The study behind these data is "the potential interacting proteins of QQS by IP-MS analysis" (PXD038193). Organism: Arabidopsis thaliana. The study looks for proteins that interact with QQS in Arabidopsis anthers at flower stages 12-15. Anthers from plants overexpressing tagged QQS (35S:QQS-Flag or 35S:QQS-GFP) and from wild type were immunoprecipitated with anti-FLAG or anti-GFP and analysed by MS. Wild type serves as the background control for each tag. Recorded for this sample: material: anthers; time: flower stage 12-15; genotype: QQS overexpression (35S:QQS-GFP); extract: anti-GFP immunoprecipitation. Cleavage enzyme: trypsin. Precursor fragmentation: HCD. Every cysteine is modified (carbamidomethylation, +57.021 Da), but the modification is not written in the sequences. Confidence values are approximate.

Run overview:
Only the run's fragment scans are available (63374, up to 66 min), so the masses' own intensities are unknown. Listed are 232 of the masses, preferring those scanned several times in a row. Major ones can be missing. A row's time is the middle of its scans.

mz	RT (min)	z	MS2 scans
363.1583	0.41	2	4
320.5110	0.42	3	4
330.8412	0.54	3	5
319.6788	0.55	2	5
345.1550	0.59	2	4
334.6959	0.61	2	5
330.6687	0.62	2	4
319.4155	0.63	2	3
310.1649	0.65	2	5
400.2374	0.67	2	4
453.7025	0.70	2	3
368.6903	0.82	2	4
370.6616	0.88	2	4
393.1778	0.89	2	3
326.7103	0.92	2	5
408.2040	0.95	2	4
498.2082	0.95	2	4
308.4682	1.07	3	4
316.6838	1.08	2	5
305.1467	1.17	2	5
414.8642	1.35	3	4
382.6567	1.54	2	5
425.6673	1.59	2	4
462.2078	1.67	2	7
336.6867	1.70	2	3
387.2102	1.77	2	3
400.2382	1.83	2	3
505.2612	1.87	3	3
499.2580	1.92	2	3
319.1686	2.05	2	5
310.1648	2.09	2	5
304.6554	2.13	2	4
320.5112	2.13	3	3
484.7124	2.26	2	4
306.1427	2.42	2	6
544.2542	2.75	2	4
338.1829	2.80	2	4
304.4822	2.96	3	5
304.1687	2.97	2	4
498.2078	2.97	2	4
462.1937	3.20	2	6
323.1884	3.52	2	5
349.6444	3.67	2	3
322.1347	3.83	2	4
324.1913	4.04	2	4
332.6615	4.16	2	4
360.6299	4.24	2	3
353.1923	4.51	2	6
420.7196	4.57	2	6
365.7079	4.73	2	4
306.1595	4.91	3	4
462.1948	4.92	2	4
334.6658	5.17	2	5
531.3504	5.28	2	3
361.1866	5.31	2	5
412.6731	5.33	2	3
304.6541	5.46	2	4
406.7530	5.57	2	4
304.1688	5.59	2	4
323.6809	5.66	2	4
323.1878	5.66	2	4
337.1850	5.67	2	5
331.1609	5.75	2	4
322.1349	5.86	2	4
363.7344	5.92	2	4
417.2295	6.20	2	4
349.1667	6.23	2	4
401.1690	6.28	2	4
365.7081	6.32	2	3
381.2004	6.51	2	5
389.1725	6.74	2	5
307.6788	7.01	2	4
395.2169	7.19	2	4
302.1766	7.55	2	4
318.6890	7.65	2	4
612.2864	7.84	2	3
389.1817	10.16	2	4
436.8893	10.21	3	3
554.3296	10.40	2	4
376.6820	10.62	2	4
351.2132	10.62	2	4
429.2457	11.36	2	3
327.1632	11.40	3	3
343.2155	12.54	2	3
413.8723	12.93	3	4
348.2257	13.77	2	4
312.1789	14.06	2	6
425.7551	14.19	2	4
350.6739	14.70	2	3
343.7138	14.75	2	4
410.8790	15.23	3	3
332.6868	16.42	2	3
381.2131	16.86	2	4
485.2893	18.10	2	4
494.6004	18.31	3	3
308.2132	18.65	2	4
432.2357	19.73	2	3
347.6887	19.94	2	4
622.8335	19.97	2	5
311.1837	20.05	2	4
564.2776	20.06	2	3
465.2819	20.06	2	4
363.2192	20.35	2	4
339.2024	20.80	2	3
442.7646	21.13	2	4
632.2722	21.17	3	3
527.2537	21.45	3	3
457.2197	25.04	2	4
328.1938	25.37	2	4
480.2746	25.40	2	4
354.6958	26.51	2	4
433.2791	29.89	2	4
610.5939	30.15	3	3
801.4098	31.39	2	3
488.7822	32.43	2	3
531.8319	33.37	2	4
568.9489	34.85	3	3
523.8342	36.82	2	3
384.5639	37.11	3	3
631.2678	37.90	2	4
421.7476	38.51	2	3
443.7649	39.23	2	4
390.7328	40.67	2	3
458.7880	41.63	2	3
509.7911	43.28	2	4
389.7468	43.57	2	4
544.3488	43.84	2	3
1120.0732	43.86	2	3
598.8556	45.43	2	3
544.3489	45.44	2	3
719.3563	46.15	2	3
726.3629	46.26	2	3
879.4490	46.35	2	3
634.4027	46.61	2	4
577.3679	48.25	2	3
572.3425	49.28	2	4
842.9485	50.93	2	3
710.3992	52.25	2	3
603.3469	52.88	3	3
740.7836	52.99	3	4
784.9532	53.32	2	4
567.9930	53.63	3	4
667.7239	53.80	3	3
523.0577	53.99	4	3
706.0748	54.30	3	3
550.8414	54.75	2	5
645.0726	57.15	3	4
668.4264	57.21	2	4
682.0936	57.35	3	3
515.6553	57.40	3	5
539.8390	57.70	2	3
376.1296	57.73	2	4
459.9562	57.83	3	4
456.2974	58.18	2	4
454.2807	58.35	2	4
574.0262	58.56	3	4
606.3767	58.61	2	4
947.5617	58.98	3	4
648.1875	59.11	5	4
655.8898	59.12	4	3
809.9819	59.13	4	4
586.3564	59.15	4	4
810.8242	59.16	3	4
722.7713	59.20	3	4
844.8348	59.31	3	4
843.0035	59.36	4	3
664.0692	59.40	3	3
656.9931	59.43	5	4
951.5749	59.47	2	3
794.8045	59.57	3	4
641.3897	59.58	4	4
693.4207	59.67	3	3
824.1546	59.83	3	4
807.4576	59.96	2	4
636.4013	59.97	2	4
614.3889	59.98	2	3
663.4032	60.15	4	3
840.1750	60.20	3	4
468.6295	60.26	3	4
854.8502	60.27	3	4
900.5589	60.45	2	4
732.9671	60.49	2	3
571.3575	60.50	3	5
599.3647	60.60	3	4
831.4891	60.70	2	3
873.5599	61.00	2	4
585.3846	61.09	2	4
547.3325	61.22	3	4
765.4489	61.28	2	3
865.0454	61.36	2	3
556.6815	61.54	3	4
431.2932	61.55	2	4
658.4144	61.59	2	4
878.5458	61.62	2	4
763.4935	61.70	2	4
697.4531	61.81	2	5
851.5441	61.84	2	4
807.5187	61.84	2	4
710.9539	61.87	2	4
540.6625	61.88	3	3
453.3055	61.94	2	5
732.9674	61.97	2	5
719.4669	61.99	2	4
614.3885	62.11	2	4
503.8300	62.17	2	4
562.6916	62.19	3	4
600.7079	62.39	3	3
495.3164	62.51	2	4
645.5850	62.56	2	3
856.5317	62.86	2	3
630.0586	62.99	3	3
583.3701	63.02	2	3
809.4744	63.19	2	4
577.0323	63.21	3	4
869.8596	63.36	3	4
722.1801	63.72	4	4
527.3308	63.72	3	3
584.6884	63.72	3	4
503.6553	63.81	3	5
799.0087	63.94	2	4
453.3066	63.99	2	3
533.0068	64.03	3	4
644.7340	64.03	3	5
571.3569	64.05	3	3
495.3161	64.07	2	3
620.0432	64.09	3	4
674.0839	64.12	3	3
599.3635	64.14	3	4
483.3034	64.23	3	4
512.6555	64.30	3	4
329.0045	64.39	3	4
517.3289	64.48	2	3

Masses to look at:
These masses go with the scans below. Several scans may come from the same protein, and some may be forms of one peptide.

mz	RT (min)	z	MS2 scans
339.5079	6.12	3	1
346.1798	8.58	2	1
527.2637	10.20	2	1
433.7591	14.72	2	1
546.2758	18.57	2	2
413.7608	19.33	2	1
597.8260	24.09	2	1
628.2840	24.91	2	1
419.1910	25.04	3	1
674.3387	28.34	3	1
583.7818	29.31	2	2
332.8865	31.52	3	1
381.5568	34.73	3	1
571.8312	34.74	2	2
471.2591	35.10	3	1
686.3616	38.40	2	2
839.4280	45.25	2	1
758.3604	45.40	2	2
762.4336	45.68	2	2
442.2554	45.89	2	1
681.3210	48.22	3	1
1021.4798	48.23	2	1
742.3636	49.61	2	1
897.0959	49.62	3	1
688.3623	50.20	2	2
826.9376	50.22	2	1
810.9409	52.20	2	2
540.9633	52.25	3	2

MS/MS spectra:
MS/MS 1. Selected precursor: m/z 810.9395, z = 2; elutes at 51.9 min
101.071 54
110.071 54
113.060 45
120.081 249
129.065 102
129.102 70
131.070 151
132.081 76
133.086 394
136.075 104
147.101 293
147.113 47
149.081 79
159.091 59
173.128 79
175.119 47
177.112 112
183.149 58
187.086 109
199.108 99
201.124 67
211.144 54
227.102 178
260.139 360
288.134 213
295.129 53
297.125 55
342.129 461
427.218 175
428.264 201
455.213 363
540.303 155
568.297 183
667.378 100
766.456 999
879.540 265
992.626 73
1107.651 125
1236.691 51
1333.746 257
Possible identities:
1) TWPEDILPLQPVGR 99%
Fragment matches: 101.071 imm Q; 159.091 imm W; 175.119 y1+; 183.149 internal-LP-CO; 199.108 internal-PE-CO; 211.144 internal-LP; 227.102 internal-PE; 260.139 a2+; 288.134 b2+; 342.129 internal-PED; 428.264 y4+; 455.213 internal-PEDI; 568.297 internal-PEDIL; 667.378 y12++; 766.456 y7+; 879.540 y8+; 992.626 y9+; 1107.651 y10+; 1236.691 y11+; 1333.746 y12+

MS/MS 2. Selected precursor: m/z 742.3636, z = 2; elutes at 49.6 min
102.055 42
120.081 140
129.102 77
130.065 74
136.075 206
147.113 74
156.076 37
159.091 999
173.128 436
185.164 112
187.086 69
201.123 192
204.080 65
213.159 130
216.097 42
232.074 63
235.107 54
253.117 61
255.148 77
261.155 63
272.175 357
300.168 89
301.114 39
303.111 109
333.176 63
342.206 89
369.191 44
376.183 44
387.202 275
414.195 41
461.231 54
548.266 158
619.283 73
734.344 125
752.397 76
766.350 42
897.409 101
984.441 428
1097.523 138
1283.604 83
Possible identities:
1) SIWISYWSQADK 99%
Fragment matches: 129.102 y1-H2O+; 136.075 imm Y; 147.113 y1+; 159.091 imm W; 173.128 a2+; 201.123 b2+; 216.097 internal-SQ; 272.175 internal-IW-CO; 300.168 internal-IW; 333.176 y3+; 369.191 b3-H2O+; 387.202 b3+; 461.231 y4+; 548.266 y5+; 734.344 y6+; 897.409 y7+; 984.441 y8+; 1097.523 y9+; 1283.604 y10+

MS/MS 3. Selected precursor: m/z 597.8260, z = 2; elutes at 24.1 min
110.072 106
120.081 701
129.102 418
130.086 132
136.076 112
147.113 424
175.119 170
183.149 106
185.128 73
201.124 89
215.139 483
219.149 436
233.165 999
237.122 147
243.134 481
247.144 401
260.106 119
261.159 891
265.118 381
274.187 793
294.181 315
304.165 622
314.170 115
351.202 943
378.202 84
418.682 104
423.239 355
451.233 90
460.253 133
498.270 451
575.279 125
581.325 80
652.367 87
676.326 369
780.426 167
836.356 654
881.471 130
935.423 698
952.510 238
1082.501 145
Possible identities:
1) IEATGAASFTVK 90%
Fragment matches: 120.081 imm F; 129.102 y1-H2O+; 130.086 y1-NH3+; 147.113 y1+; 215.139 a2+; 243.134 b2+; 314.170 b3+; 581.325 y5+; 652.367 y6+; 780.426 y8+; 881.471 y9+; 952.510 y10+
Further peaks fit a co-eluting peptide: IFVCTDADVR, 2+, precursor 598.29. Ions: 175.119 y1+; 261.159 b2+; 274.187 y2+; 460.253 y4+; 575.279 y5+; 676.326 y6+; 836.356 y7+; 935.423 y8+

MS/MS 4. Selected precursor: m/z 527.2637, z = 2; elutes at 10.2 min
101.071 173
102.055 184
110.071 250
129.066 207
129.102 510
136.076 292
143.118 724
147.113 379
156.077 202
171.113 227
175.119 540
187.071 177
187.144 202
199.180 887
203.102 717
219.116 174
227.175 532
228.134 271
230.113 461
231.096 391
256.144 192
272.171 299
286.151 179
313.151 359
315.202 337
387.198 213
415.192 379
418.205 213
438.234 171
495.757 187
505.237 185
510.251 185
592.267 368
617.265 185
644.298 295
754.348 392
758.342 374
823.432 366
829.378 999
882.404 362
Possible identities:
1) TENGTLYGAK 90%
Fragment matches: 102.055 imm E; 129.102 y1-H2O+; 136.076 imm Y; 147.113 y1+; 203.102 a2+; 231.096 b2+; 438.234 y4+; 823.432 y8+

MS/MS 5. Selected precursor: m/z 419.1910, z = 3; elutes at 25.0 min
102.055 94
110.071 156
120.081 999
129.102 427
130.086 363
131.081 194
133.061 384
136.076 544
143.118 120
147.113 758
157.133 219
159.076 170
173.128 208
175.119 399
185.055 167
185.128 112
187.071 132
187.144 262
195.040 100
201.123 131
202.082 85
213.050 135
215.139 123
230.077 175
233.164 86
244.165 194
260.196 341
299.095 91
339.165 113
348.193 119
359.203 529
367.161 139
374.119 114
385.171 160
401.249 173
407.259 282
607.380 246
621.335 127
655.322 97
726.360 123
Possible identities:
1) DEEVNYFPSR 85%
2) none of these 15%
Fragment matches: 102.055 imm E; 120.081 imm F; 136.076 imm Y; 175.119 y1+; 359.203 y3+; 374.119 b3+

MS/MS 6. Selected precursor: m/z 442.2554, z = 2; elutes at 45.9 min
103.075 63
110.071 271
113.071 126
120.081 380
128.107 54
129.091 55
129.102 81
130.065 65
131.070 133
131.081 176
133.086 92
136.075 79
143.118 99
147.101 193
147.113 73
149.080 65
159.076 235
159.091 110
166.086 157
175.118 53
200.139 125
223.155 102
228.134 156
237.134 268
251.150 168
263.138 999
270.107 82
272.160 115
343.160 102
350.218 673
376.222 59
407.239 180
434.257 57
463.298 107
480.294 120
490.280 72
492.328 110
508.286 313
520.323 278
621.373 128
Possible identities:
1) TGIVHIPF 95%
Fragment matches: 110.071 imm H; 120.081 imm F; 131.081 a2+; 159.076 b2+; 166.086 y1+; 223.155 internal-HI-CO; 237.134 internal-VH; 251.150 internal-HI; 263.138 y2+; 272.160 b3+; 350.218 internal-IVH; 376.222 y3+; 407.239 internal-GIVH; 463.298 internal-IVHI; 480.294 a5+; 490.280 b5-H2O+; 508.286 b5+; 621.373 b6+

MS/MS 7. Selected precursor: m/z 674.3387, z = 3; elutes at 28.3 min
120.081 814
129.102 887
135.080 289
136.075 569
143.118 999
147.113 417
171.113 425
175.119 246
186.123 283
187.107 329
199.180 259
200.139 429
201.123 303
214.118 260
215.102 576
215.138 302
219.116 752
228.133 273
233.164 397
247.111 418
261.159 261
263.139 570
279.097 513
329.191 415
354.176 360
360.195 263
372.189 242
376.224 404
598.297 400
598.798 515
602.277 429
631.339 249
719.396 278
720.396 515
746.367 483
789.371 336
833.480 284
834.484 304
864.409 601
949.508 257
Possible identities:
1) AVTLKPCYDGGIDGGEVAAK 60%
2) none of these 40%
Fragment matches: 129.102 y1-H2O+; 136.075 imm Y; 143.118 a2+; 147.113 y1+; 171.113 b2+; 200.139 y2-H2O+; 201.123 y2-NH3+; 228.133 internal-GGI; 631.339 y7+; 746.367 y8+

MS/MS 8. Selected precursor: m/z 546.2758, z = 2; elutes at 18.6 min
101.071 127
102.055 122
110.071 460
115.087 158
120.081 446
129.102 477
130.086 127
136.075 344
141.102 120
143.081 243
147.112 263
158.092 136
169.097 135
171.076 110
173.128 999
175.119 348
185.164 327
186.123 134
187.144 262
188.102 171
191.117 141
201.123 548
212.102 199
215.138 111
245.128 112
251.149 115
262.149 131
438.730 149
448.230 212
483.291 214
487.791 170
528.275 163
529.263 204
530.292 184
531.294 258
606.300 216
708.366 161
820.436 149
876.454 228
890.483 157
Possible identities:
1) NTPAAIDAYR 90%
Fragment matches: 136.075 imm Y; 158.092 y1-NH3+; 175.119 y1+; 188.102 a2+; 438.730 y8++; 708.366 y6+; 876.454 y8+

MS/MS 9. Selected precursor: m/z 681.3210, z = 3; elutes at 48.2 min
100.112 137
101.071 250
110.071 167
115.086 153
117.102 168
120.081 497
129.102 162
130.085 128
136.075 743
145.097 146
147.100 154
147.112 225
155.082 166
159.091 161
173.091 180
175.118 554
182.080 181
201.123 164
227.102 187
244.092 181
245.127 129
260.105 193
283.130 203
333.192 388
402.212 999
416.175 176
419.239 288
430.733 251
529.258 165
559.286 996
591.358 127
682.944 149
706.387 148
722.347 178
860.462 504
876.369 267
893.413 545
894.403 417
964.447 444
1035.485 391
Possible identities:
1) ATQDLYDSIAAGNYPEWK 99%
Fragment matches: 101.071 imm Q; 129.102 y1-H2O+; 130.085 y1-NH3+; 136.075 imm Y; 145.097 a2+; 147.112 y1+; 155.082 b2-H2O+; 159.091 imm W; 173.091 b2+; 201.123 internal-SI; 227.102 internal-PE; 244.092 internal-QD; 333.192 y2+; 416.175 b4+; 529.258 b5+; 559.286 y4+; 722.347 y5+; 876.369 b8-H2O+; 893.413 y7+; 964.447 y8+; 1035.485 y9+

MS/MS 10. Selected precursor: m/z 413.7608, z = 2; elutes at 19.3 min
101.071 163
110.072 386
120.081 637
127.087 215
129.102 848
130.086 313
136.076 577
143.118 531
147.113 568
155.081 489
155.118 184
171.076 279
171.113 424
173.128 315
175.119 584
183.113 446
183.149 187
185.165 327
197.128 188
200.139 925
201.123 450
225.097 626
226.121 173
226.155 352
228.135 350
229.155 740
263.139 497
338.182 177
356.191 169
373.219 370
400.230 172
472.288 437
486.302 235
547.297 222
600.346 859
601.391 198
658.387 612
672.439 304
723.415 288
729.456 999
Possible identities:
1) PGATVILR 95%
Fragment matches: 127.087 a2+; 155.081 b2+; 175.119 y1+; 226.121 b3+; 601.391 y5+; 672.439 y6+; 729.456 y7+

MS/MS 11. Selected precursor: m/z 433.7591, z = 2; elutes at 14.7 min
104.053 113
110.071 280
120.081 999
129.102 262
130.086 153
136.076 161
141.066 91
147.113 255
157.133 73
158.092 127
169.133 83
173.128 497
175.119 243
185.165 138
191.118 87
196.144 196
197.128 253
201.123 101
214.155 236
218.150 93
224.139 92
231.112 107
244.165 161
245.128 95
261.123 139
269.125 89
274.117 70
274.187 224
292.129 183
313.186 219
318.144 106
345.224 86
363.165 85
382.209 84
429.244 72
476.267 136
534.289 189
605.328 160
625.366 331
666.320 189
Possible identities:
1) QLPVNAPK 98%
Fragment matches: 129.102 y1-H2O+; 130.086 y1-NH3+; 147.113 y1+; 214.155 a2+; 224.139 b2-H2O+; 244.165 y2+; 313.186 y6++; 382.209 internal-PVNA; 429.244 y4+; 625.366 y6+

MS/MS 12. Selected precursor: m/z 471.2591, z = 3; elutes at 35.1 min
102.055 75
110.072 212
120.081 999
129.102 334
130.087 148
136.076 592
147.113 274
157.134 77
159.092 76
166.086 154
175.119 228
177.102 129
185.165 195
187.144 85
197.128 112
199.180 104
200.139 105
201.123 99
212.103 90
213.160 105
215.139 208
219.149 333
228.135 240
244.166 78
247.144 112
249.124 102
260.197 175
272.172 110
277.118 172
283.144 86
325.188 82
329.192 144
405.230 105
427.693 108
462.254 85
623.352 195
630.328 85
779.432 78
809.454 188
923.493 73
Possible identities:
1) VFEINPDHSIIK 99%
Fragment matches: 102.055 imm E; 110.072 imm H; 120.081 imm F; 129.102 y1-H2O+; 130.087 y1-NH3+; 147.113 y1+; 187.144 y3++; 200.139 internal-IN-CO; 201.123 internal-SI; 212.103 internal-NP; 219.149 a2+; 228.135 internal-IN; 247.144 b2+; 249.124 internal-FE-CO; 260.197 y2+; 277.118 internal-FE; 325.188 internal-INP; 405.230 y7++; 462.254 y8++; 809.454 y7+; 923.493 y8+

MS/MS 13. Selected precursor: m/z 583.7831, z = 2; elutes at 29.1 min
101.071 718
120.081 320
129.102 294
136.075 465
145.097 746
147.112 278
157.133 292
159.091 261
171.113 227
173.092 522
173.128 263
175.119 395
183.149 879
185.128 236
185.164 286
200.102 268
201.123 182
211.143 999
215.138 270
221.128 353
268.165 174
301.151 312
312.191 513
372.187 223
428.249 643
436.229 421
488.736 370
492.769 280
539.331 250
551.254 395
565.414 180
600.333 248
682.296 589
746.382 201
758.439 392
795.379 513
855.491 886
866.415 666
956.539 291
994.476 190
Possible identities:
1) TAQALMDFNR 99%
Fragment matches: 101.071 imm Q; 120.081 imm F; 145.097 a2+; 173.092 b2+; 175.119 y1+; 301.151 b3+; 372.187 b4+; 436.229 y3+; 488.736 y8-H2O++; 551.254 y4+; 682.296 y5+; 795.379 y6+; 866.415 y7+; 994.476 y8+

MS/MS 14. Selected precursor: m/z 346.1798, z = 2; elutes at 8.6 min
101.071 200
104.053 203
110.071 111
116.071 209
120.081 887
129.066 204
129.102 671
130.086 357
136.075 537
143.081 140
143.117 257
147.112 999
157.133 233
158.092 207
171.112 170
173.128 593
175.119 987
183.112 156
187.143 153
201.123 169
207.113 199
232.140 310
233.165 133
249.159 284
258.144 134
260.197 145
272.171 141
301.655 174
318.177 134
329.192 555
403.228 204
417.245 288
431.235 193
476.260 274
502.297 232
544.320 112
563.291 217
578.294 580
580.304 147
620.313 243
Possible identities:
1) AGSFGPR 99%
Fragment matches: 101.071 a2+; 120.081 imm F; 129.066 b2+; 158.092 y1-NH3+; 175.119 y1+; 272.171 y2+; 301.655 y6-H2O++; 329.192 y3+; 476.260 y4+; 563.291 y5+; 620.313 y6+

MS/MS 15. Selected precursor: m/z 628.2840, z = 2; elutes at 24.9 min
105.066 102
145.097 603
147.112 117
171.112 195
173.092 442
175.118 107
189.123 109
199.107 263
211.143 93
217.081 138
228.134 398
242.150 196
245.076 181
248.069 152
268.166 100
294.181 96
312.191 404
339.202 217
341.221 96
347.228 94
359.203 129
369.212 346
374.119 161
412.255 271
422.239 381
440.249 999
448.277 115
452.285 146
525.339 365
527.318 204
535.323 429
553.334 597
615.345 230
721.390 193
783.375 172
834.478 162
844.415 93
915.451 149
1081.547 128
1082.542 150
Same neutral mass as scan 5, at another charge and at about the same time. Shared peaks include that scan's b3+, y1+ and y3+.
Possible identities:
1) DEEVNYFPSR 90%
Fragment matches: 175.118 y1+; 217.081 a2+; 245.076 b2+; 359.203 y3+; 374.119 b3+; 783.375 y6+
Further peaks fit a co-eluting peptide: TASCLCLTTVK, 2+, precursor 627.32. Ions: 147.112 y1+; 173.092 b2+; 347.228 y3+; 448.277 y4+; 721.390 y6+; 834.478 y7+

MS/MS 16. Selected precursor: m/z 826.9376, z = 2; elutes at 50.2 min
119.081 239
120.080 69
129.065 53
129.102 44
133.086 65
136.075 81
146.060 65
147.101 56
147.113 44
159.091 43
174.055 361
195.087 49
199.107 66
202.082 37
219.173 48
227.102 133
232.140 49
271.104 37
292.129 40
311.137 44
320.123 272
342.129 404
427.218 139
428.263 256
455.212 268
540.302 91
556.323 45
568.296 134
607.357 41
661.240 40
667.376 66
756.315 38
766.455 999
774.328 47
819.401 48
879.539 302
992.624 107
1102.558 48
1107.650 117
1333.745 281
Compared with scan 1, this peptide measures about 32.00 Da heavier. Recurring here: scan 1's y4+, y7+, y8+, y9+, y10+, y12+ and y12++. Shifted by that mass: that scan's b2+ to 320.123.
Possible identities:
1) TW[+31.9898]PEDILPLQPVGR 90%
Fragment matches: 159.091 imm W; 199.107 internal-PE-CO; 227.102 internal-PE; 232.140 y2+; 292.129 a2+; 320.123 b2+; 342.129 internal-PED; 428.263 y4+; 455.212 internal-PEDI; 556.323 y5+; 568.296 internal-PEDIL; 661.240 b5+; 667.376 y12++; 756.315 b6-H2O+; 766.455 y7+; 774.328 b6+; 879.539 y8+; 992.624 y9+; 1107.650 y10+; 1333.745 y12+

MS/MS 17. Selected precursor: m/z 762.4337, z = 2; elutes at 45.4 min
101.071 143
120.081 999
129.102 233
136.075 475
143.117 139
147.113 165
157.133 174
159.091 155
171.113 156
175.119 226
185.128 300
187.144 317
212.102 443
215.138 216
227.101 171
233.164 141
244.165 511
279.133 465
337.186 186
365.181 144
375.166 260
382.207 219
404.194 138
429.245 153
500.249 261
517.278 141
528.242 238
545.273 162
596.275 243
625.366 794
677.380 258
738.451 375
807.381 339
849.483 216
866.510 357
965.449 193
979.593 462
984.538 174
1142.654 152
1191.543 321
Relative to scan 11, the neutral mass is about 657.35 Da heavier. Recurring here: that scan's y1+, y2+, y4+ and y6+.
Possible identities:
1) LGPNYLQLPVNAPK 99%
Fragment matches: 101.071 imm Q; 129.102 y1-H2O+; 136.075 imm Y; 143.117 a2+; 147.113 y1+; 171.113 b2+; 212.102 internal-PN; 244.165 y2+; 365.181 b4-NH3+; 375.166 internal-PNY; 382.207 b4+; 429.245 y4+; 517.278 a5+; 528.242 b5-NH3+; 545.273 b5+; 625.366 y6+; 677.380 y12++; 738.451 y7+; 849.483 y8-NH3+; 866.510 y8+; 979.593 y9+; 1142.654 y10+

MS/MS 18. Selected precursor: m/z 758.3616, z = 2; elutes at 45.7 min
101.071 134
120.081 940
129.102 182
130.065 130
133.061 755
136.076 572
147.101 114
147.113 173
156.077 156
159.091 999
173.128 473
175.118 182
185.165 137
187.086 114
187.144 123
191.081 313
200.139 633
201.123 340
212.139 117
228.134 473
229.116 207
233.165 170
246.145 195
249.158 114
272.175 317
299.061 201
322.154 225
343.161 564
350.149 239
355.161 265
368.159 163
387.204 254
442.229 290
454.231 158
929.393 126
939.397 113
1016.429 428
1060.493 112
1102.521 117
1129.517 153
Possible identities:
1) SIWISYW[+31.9898]SQADK 35%
2) none of these 65%
Fragment matches: 101.071 imm Q; 129.102 y1-H2O+; 136.076 imm Y; 147.113 y1+; 159.091 imm W; 173.128 a2+; 201.123 b2+; 387.204 b3+; 929.393 y7+; 1016.429 y8+; 1129.517 y9+

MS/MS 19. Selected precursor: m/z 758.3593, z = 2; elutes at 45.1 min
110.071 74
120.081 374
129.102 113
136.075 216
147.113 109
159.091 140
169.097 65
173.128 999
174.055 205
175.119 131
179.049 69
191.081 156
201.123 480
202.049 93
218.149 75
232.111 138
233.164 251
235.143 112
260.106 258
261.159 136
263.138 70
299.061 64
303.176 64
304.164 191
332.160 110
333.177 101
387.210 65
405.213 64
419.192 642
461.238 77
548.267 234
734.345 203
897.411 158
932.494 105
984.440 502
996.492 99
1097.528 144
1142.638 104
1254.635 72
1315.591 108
Compared with scan 2, the neutral mass is about 31.99 Da heavier. Shared peaks include scan 2's y1+, y3+, y4+, y5+, y6+, y7+, y8+ and y9+. Shifted by that mass: that scan's b3+ to 419.192, y10+ to 1315.591.
Possible identities:
1) SIW[+31.9898]ISYWSQADK 90%
Fragment matches: 129.102 y1-H2O+; 136.075 imm Y; 147.113 y1+; 159.091 imm W; 173.128 a2+; 201.123 b2+; 304.164 internal-IW[+31.9898]-CO; 332.160 internal-IW[+31.9898]; 333.177 y3+; 419.192 b3+; 461.238 y4+; 548.267 y5+; 734.345 y6+; 897.411 y7+; 984.440 y8+; 1097.528 y9+; 1315.591 y10+

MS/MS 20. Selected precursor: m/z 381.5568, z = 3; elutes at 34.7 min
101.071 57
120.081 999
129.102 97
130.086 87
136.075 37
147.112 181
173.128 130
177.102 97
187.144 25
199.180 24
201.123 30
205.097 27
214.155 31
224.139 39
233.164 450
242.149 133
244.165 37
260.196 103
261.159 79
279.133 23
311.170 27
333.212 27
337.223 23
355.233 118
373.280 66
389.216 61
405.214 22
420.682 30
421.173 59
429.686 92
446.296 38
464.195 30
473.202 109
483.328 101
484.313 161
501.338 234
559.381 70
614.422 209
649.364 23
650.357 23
Possible identities:
1) YLQLPVNAPK 30%
2) none of these 70%
Fragment matches: 101.071 imm Q; 129.102 y1-H2O+; 130.086 y1-NH3+; 136.075 imm Y; 147.112 y1+; 244.165 y2+; 405.214 b3+

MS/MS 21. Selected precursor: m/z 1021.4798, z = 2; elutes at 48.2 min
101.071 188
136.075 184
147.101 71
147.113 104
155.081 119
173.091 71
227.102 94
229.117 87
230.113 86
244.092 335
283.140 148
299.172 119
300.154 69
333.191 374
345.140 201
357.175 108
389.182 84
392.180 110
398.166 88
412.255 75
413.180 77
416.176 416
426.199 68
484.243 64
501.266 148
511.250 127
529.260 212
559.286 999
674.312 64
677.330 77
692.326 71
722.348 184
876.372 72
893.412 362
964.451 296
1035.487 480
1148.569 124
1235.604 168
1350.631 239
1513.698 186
Same neutral mass as scan 9, at another charge and at about the same time. Recurring here: scan 9's b5+, y1+, y2+, y4+, y5+, y7+, y8+ and y9+.
Possible identities:
1) ATQDLYDSIAAGNYPEWK 99%
Fragment matches: 101.071 imm Q; 136.075 imm Y; 147.113 y1+; 155.081 b2-H2O+; 173.091 b2+; 227.102 internal-PE; 229.117 internal-DL; 230.113 internal-TQ; 244.092 internal-QD; 283.140 b3-H2O+; 333.191 y2+; 345.140 internal-TQD; 357.175 internal-QDL; 392.180 internal-DLY; 398.166 b4-H2O+; 413.180 internal-PEW; 416.176 b4+; 501.266 a5+; 511.250 b5-H2O+; 529.260 b5+; 559.286 y4+; 674.312 b6-H2O+; 692.326 b6+; 722.348 y5+; 876.372 b8-H2O+; 893.412 y7+; 964.451 y8+; 1035.487 y9+; 1148.569 y10+; 1235.604 y11+; 1350.631 y12+; 1513.698 y13+

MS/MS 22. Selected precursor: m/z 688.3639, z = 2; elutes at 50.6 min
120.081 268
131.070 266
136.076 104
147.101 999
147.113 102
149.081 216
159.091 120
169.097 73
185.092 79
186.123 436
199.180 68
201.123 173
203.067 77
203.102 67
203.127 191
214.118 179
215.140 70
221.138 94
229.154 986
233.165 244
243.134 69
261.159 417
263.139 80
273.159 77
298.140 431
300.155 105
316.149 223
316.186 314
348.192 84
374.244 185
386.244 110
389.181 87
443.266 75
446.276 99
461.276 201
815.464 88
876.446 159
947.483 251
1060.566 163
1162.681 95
Possible identities:
1) DSILATEAEWLK 90%
Fragment matches: 147.113 y1+; 159.091 imm W; 203.067 b2+; 298.140 b3-H2O+; 316.149 b3+; 446.276 y3+; 876.446 y7+; 947.483 y8+; 1060.566 y9+

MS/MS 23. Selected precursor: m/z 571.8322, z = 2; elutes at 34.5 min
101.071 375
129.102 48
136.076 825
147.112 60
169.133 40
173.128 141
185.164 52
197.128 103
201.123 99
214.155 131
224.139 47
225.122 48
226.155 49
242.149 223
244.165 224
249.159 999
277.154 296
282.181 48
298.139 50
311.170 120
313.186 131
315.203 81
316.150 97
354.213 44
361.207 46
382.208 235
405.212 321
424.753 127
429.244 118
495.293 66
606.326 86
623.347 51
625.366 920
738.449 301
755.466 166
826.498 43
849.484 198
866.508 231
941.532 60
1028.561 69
Relative to scan 11, the neutral mass is about 276.15 Da heavier. Shared peaks include that scan's y1+, y2+, y4+, y6+ and y6++.
Possible identities:
1) YLQLPVNAPK 99%
Fragment matches: 101.071 imm Q; 129.102 y1-H2O+; 136.076 imm Y; 147.112 y1+; 169.133 internal-PV-CO; 197.128 internal-PV; 214.155 internal-LQ-CO; 226.155 y2-H2O+; 242.149 internal-LQ; 244.165 y2+; 249.159 a2+; 277.154 b2+; 311.170 internal-PVN; 313.186 y6++; 315.203 y3+; 382.208 internal-PVNA; 405.212 b3+; 429.244 y4+; 625.366 y6+; 738.449 y7+; 849.484 y8-NH3+; 866.508 y8+

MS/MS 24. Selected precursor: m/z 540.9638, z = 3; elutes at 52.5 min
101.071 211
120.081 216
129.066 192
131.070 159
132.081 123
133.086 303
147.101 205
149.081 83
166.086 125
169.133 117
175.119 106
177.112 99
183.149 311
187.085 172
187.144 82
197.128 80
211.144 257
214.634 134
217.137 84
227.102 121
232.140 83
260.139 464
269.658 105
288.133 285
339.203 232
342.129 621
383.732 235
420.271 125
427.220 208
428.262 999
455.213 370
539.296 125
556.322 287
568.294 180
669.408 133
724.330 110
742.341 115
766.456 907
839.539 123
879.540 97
The same neutral mass as scan 1, in a different charge state. Recurring here: scan 1's b2+, y1+, y4+, y7+ and y8+.
Possible identities:
1) TWPEDILPLQPVGR 99%
Fragment matches: 101.071 imm Q; 169.133 internal-PV-CO; 175.119 y1+; 183.149 internal-LP-CO; 197.128 internal-PV; 211.144 internal-LP; 214.634 y4++; 227.102 internal-PE; 232.140 y2+; 260.139 a2+; 288.133 b2+; 339.203 internal-PLQ; 342.129 internal-PED; 383.732 y7++; 428.262 y4+; 455.213 internal-PEDI; 539.296 y5-NH3+; 556.322 y5+; 568.294 internal-PEDIL; 669.408 y6+; 724.330 b6-H2O+; 742.341 b6+; 766.456 y7+; 879.540 y8+

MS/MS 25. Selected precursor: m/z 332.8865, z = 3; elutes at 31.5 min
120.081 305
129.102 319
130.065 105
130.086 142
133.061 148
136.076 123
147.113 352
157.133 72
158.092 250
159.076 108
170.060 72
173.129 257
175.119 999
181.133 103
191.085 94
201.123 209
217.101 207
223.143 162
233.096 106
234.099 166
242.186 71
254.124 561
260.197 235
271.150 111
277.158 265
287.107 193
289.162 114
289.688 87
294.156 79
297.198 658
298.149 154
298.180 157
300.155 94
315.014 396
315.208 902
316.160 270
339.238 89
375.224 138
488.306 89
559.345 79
Possible identities:
1) KIPVALDLK 90%
Fragment matches: 129.102 y1-H2O+; 130.086 y1-NH3+; 147.113 y1+; 242.186 b2+; 260.197 y2+; 339.238 b3+; 375.224 y3+; 488.306 y4+; 559.345 y5+

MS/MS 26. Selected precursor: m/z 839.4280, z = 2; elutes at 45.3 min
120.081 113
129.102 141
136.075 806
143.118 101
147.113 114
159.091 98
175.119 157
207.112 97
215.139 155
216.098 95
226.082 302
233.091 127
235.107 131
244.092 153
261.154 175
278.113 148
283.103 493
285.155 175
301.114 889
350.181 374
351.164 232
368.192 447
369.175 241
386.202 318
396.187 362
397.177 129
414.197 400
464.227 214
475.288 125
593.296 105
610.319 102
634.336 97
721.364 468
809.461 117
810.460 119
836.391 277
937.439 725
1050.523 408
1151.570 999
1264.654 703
Possible identities:
1) ENGIITLTDSGIGMTR 99%
Fragment matches: 175.119 y1+; 215.139 internal-IT; 216.098 a2+; 226.082 b2-H2O+; 244.092 b2+; 283.103 b3-H2O+; 285.155 internal-NGI; 301.114 b3+; 386.202 a4+; 396.187 b4-H2O+; 414.197 b4+; 464.227 y4+; 610.319 b6-H2O+; 634.336 y6+; 721.364 y7+; 836.391 y8+; 937.439 y9+; 1050.523 y10+; 1151.570 y11+; 1264.654 y12+

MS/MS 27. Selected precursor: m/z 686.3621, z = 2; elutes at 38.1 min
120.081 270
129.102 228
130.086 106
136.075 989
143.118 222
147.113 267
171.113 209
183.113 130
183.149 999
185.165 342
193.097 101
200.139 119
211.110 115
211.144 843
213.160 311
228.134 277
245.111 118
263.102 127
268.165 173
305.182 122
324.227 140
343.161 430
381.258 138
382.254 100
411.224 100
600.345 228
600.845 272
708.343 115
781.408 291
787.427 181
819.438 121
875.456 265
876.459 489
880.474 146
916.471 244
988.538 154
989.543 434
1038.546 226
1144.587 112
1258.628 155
Possible identities:
1) IGYGTVSEALAYK 95%
Fragment matches: 129.102 y1-H2O+; 130.086 y1-NH3+; 136.075 imm Y; 143.118 a2+; 147.113 y1+; 171.113 b2+; 781.408 y7+; 880.474 y8+; 1038.546 y10+; 1258.628 y12+
Further peaks fit a co-eluting peptide: LNDLEEALQQAK, 2+, precursor 686.36. Ions: 228.134 b2+; 343.161 b3+; 787.427 y7+; 916.471 y8+; 1144.587 y10+

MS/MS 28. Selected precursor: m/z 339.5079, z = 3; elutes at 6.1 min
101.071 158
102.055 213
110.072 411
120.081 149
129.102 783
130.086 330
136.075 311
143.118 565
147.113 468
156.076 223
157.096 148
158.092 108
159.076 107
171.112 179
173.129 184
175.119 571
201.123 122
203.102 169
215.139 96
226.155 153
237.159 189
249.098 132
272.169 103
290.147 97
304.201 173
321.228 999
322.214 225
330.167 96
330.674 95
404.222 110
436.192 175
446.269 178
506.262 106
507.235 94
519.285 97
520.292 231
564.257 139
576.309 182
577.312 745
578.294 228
Possible identities: unknown

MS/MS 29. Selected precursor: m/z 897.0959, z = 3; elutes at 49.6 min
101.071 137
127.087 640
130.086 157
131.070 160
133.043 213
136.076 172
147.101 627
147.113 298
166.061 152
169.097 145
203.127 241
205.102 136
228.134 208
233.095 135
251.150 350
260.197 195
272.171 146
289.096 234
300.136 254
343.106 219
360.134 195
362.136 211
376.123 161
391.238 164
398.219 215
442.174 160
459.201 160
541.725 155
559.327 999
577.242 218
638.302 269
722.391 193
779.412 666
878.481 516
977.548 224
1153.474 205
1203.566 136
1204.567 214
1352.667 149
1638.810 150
Possible identities:
1) QACVYTTEEAIASCQVVGYPAMIK 99%
Fragment matches: 101.071 a1+; 130.086 y1-NH3+; 133.043 imm C(cam); 136.076 imm Y; 147.113 y1+; 169.097 internal-PA; 228.134 internal-QV; 260.197 y2+; 289.096 internal-CQ; 300.136 internal-PAM; 343.106 b3-NH3+; 360.134 b3+; 391.238 y3+; 442.174 b4-NH3+; 459.201 b4+; 559.327 y5+; 722.391 y6+; 779.412 y7+; 878.481 y8+; 977.548 y9+; 1153.474 b10+; 1352.667 y12+

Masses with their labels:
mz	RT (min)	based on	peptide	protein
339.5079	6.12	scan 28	no label	-
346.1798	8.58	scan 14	AGSFGPR	ACC1 (or a close relative)
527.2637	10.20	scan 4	TENGTLYGAK	L-arabinokinase (A0A654FI53)
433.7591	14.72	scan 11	QLPVNAPK	CAT2 (or a close relative)
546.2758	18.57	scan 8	NTPAAIDAYR	APC8
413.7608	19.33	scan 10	PGATVILR	At4g28440
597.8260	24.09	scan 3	IEATGAASFTVK	At4g28440
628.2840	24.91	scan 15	DEEVNYFPSR	CAT2 (or a close relative)
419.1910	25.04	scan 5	DEEVNYFPSR	CAT2 (or a close relative)
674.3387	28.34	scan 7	AVTLKPCYDGGIDGGEVAAK (uncertain)	L-arabinokinase (A0A654FI53), if the peptide is right
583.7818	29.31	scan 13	TAQALMDFNR	ACC1 (or a close relative)
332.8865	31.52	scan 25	KIPVALDLK	Ribosomal protein L1p/L10e family (Q9LXT5)
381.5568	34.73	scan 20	YLQLPVNAPK (only a guess)	CAT2 (or a close relative), if the peptide is right
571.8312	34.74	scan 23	YLQLPVNAPK	CAT2 (or a close relative)
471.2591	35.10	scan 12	VFEINPDHSIIK	HSP90-6
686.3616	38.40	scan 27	IGYGTVSEALAYK	L-arabinokinase (A0A654FI53)
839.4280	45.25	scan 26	ENGIITLTDSGIGMTR	HSP90-6
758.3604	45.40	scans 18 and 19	SIW[+31.9898]ISYWSQADK	CAT2 (or a close relative)
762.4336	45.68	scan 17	LGPNYLQLPVNAPK	CAT2 (or a close relative)
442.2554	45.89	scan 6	TGIVHIPF	RPL1
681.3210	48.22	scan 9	ATQDLYDSIAAGNYPEWK	CAT2
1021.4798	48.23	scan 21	ATQDLYDSIAAGNYPEWK	CAT2
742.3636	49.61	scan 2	SIWISYWSQADK	CAT2 (or a close relative)
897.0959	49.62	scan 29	QACVYTTEEAIASCQVVGYPAMIK	ACC1
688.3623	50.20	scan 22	DSILATEAEWLK	L-arabinokinase (A0A654FI53)
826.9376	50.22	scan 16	TW[+31.9898]PEDILPLQPVGR	CAT2
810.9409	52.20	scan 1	TWPEDILPLQPVGR	CAT2
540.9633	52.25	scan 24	TWPEDILPLQPVGR	CAT2

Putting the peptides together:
- Scans 1, 2, 5, 9, 11, 15, 16, 17, 19, 21, 23 and 24: 7 peptides of Catalase-2 (CAT2, P25819). These scans cover residues 251-268, 292-305, 356-369, 387-396 and 465-476 of its 492 residues. 5 of the peptides could also come from a close relative. Scans 18 and 20 may belong here too.
- Scans 3 and 10: 2 peptides of Uncharacterized protein At4g28440 (At4g28440, O49453). These scans cover residues 95-102 and 123-134 of its 153 residues.
- Scans 4, 22 and 27: 3 peptides of L-arabinokinase (AN1_LOCUS14623, A0A654FI53). These scans cover residues 111-122, 295-307 and 901-910 of its 973 residues. Scan 7 may belong here too.
- Scans 12 and 26: 2 peptides of Heat shock protein 90-6, mitochondrial (HSP90-6, F4JFN3). These scans cover residues 162-177 and 697-708 of its 799 residues.
- Scans 13, 14 and 29: 3 peptides of Acetyl-CoA carboxylase 1 (ACC1, Q38970). These scans cover residues 202-225, 1606-1612 and 1940-1949 of its 2254 residues. 2 of the peptides could also come from a close relative.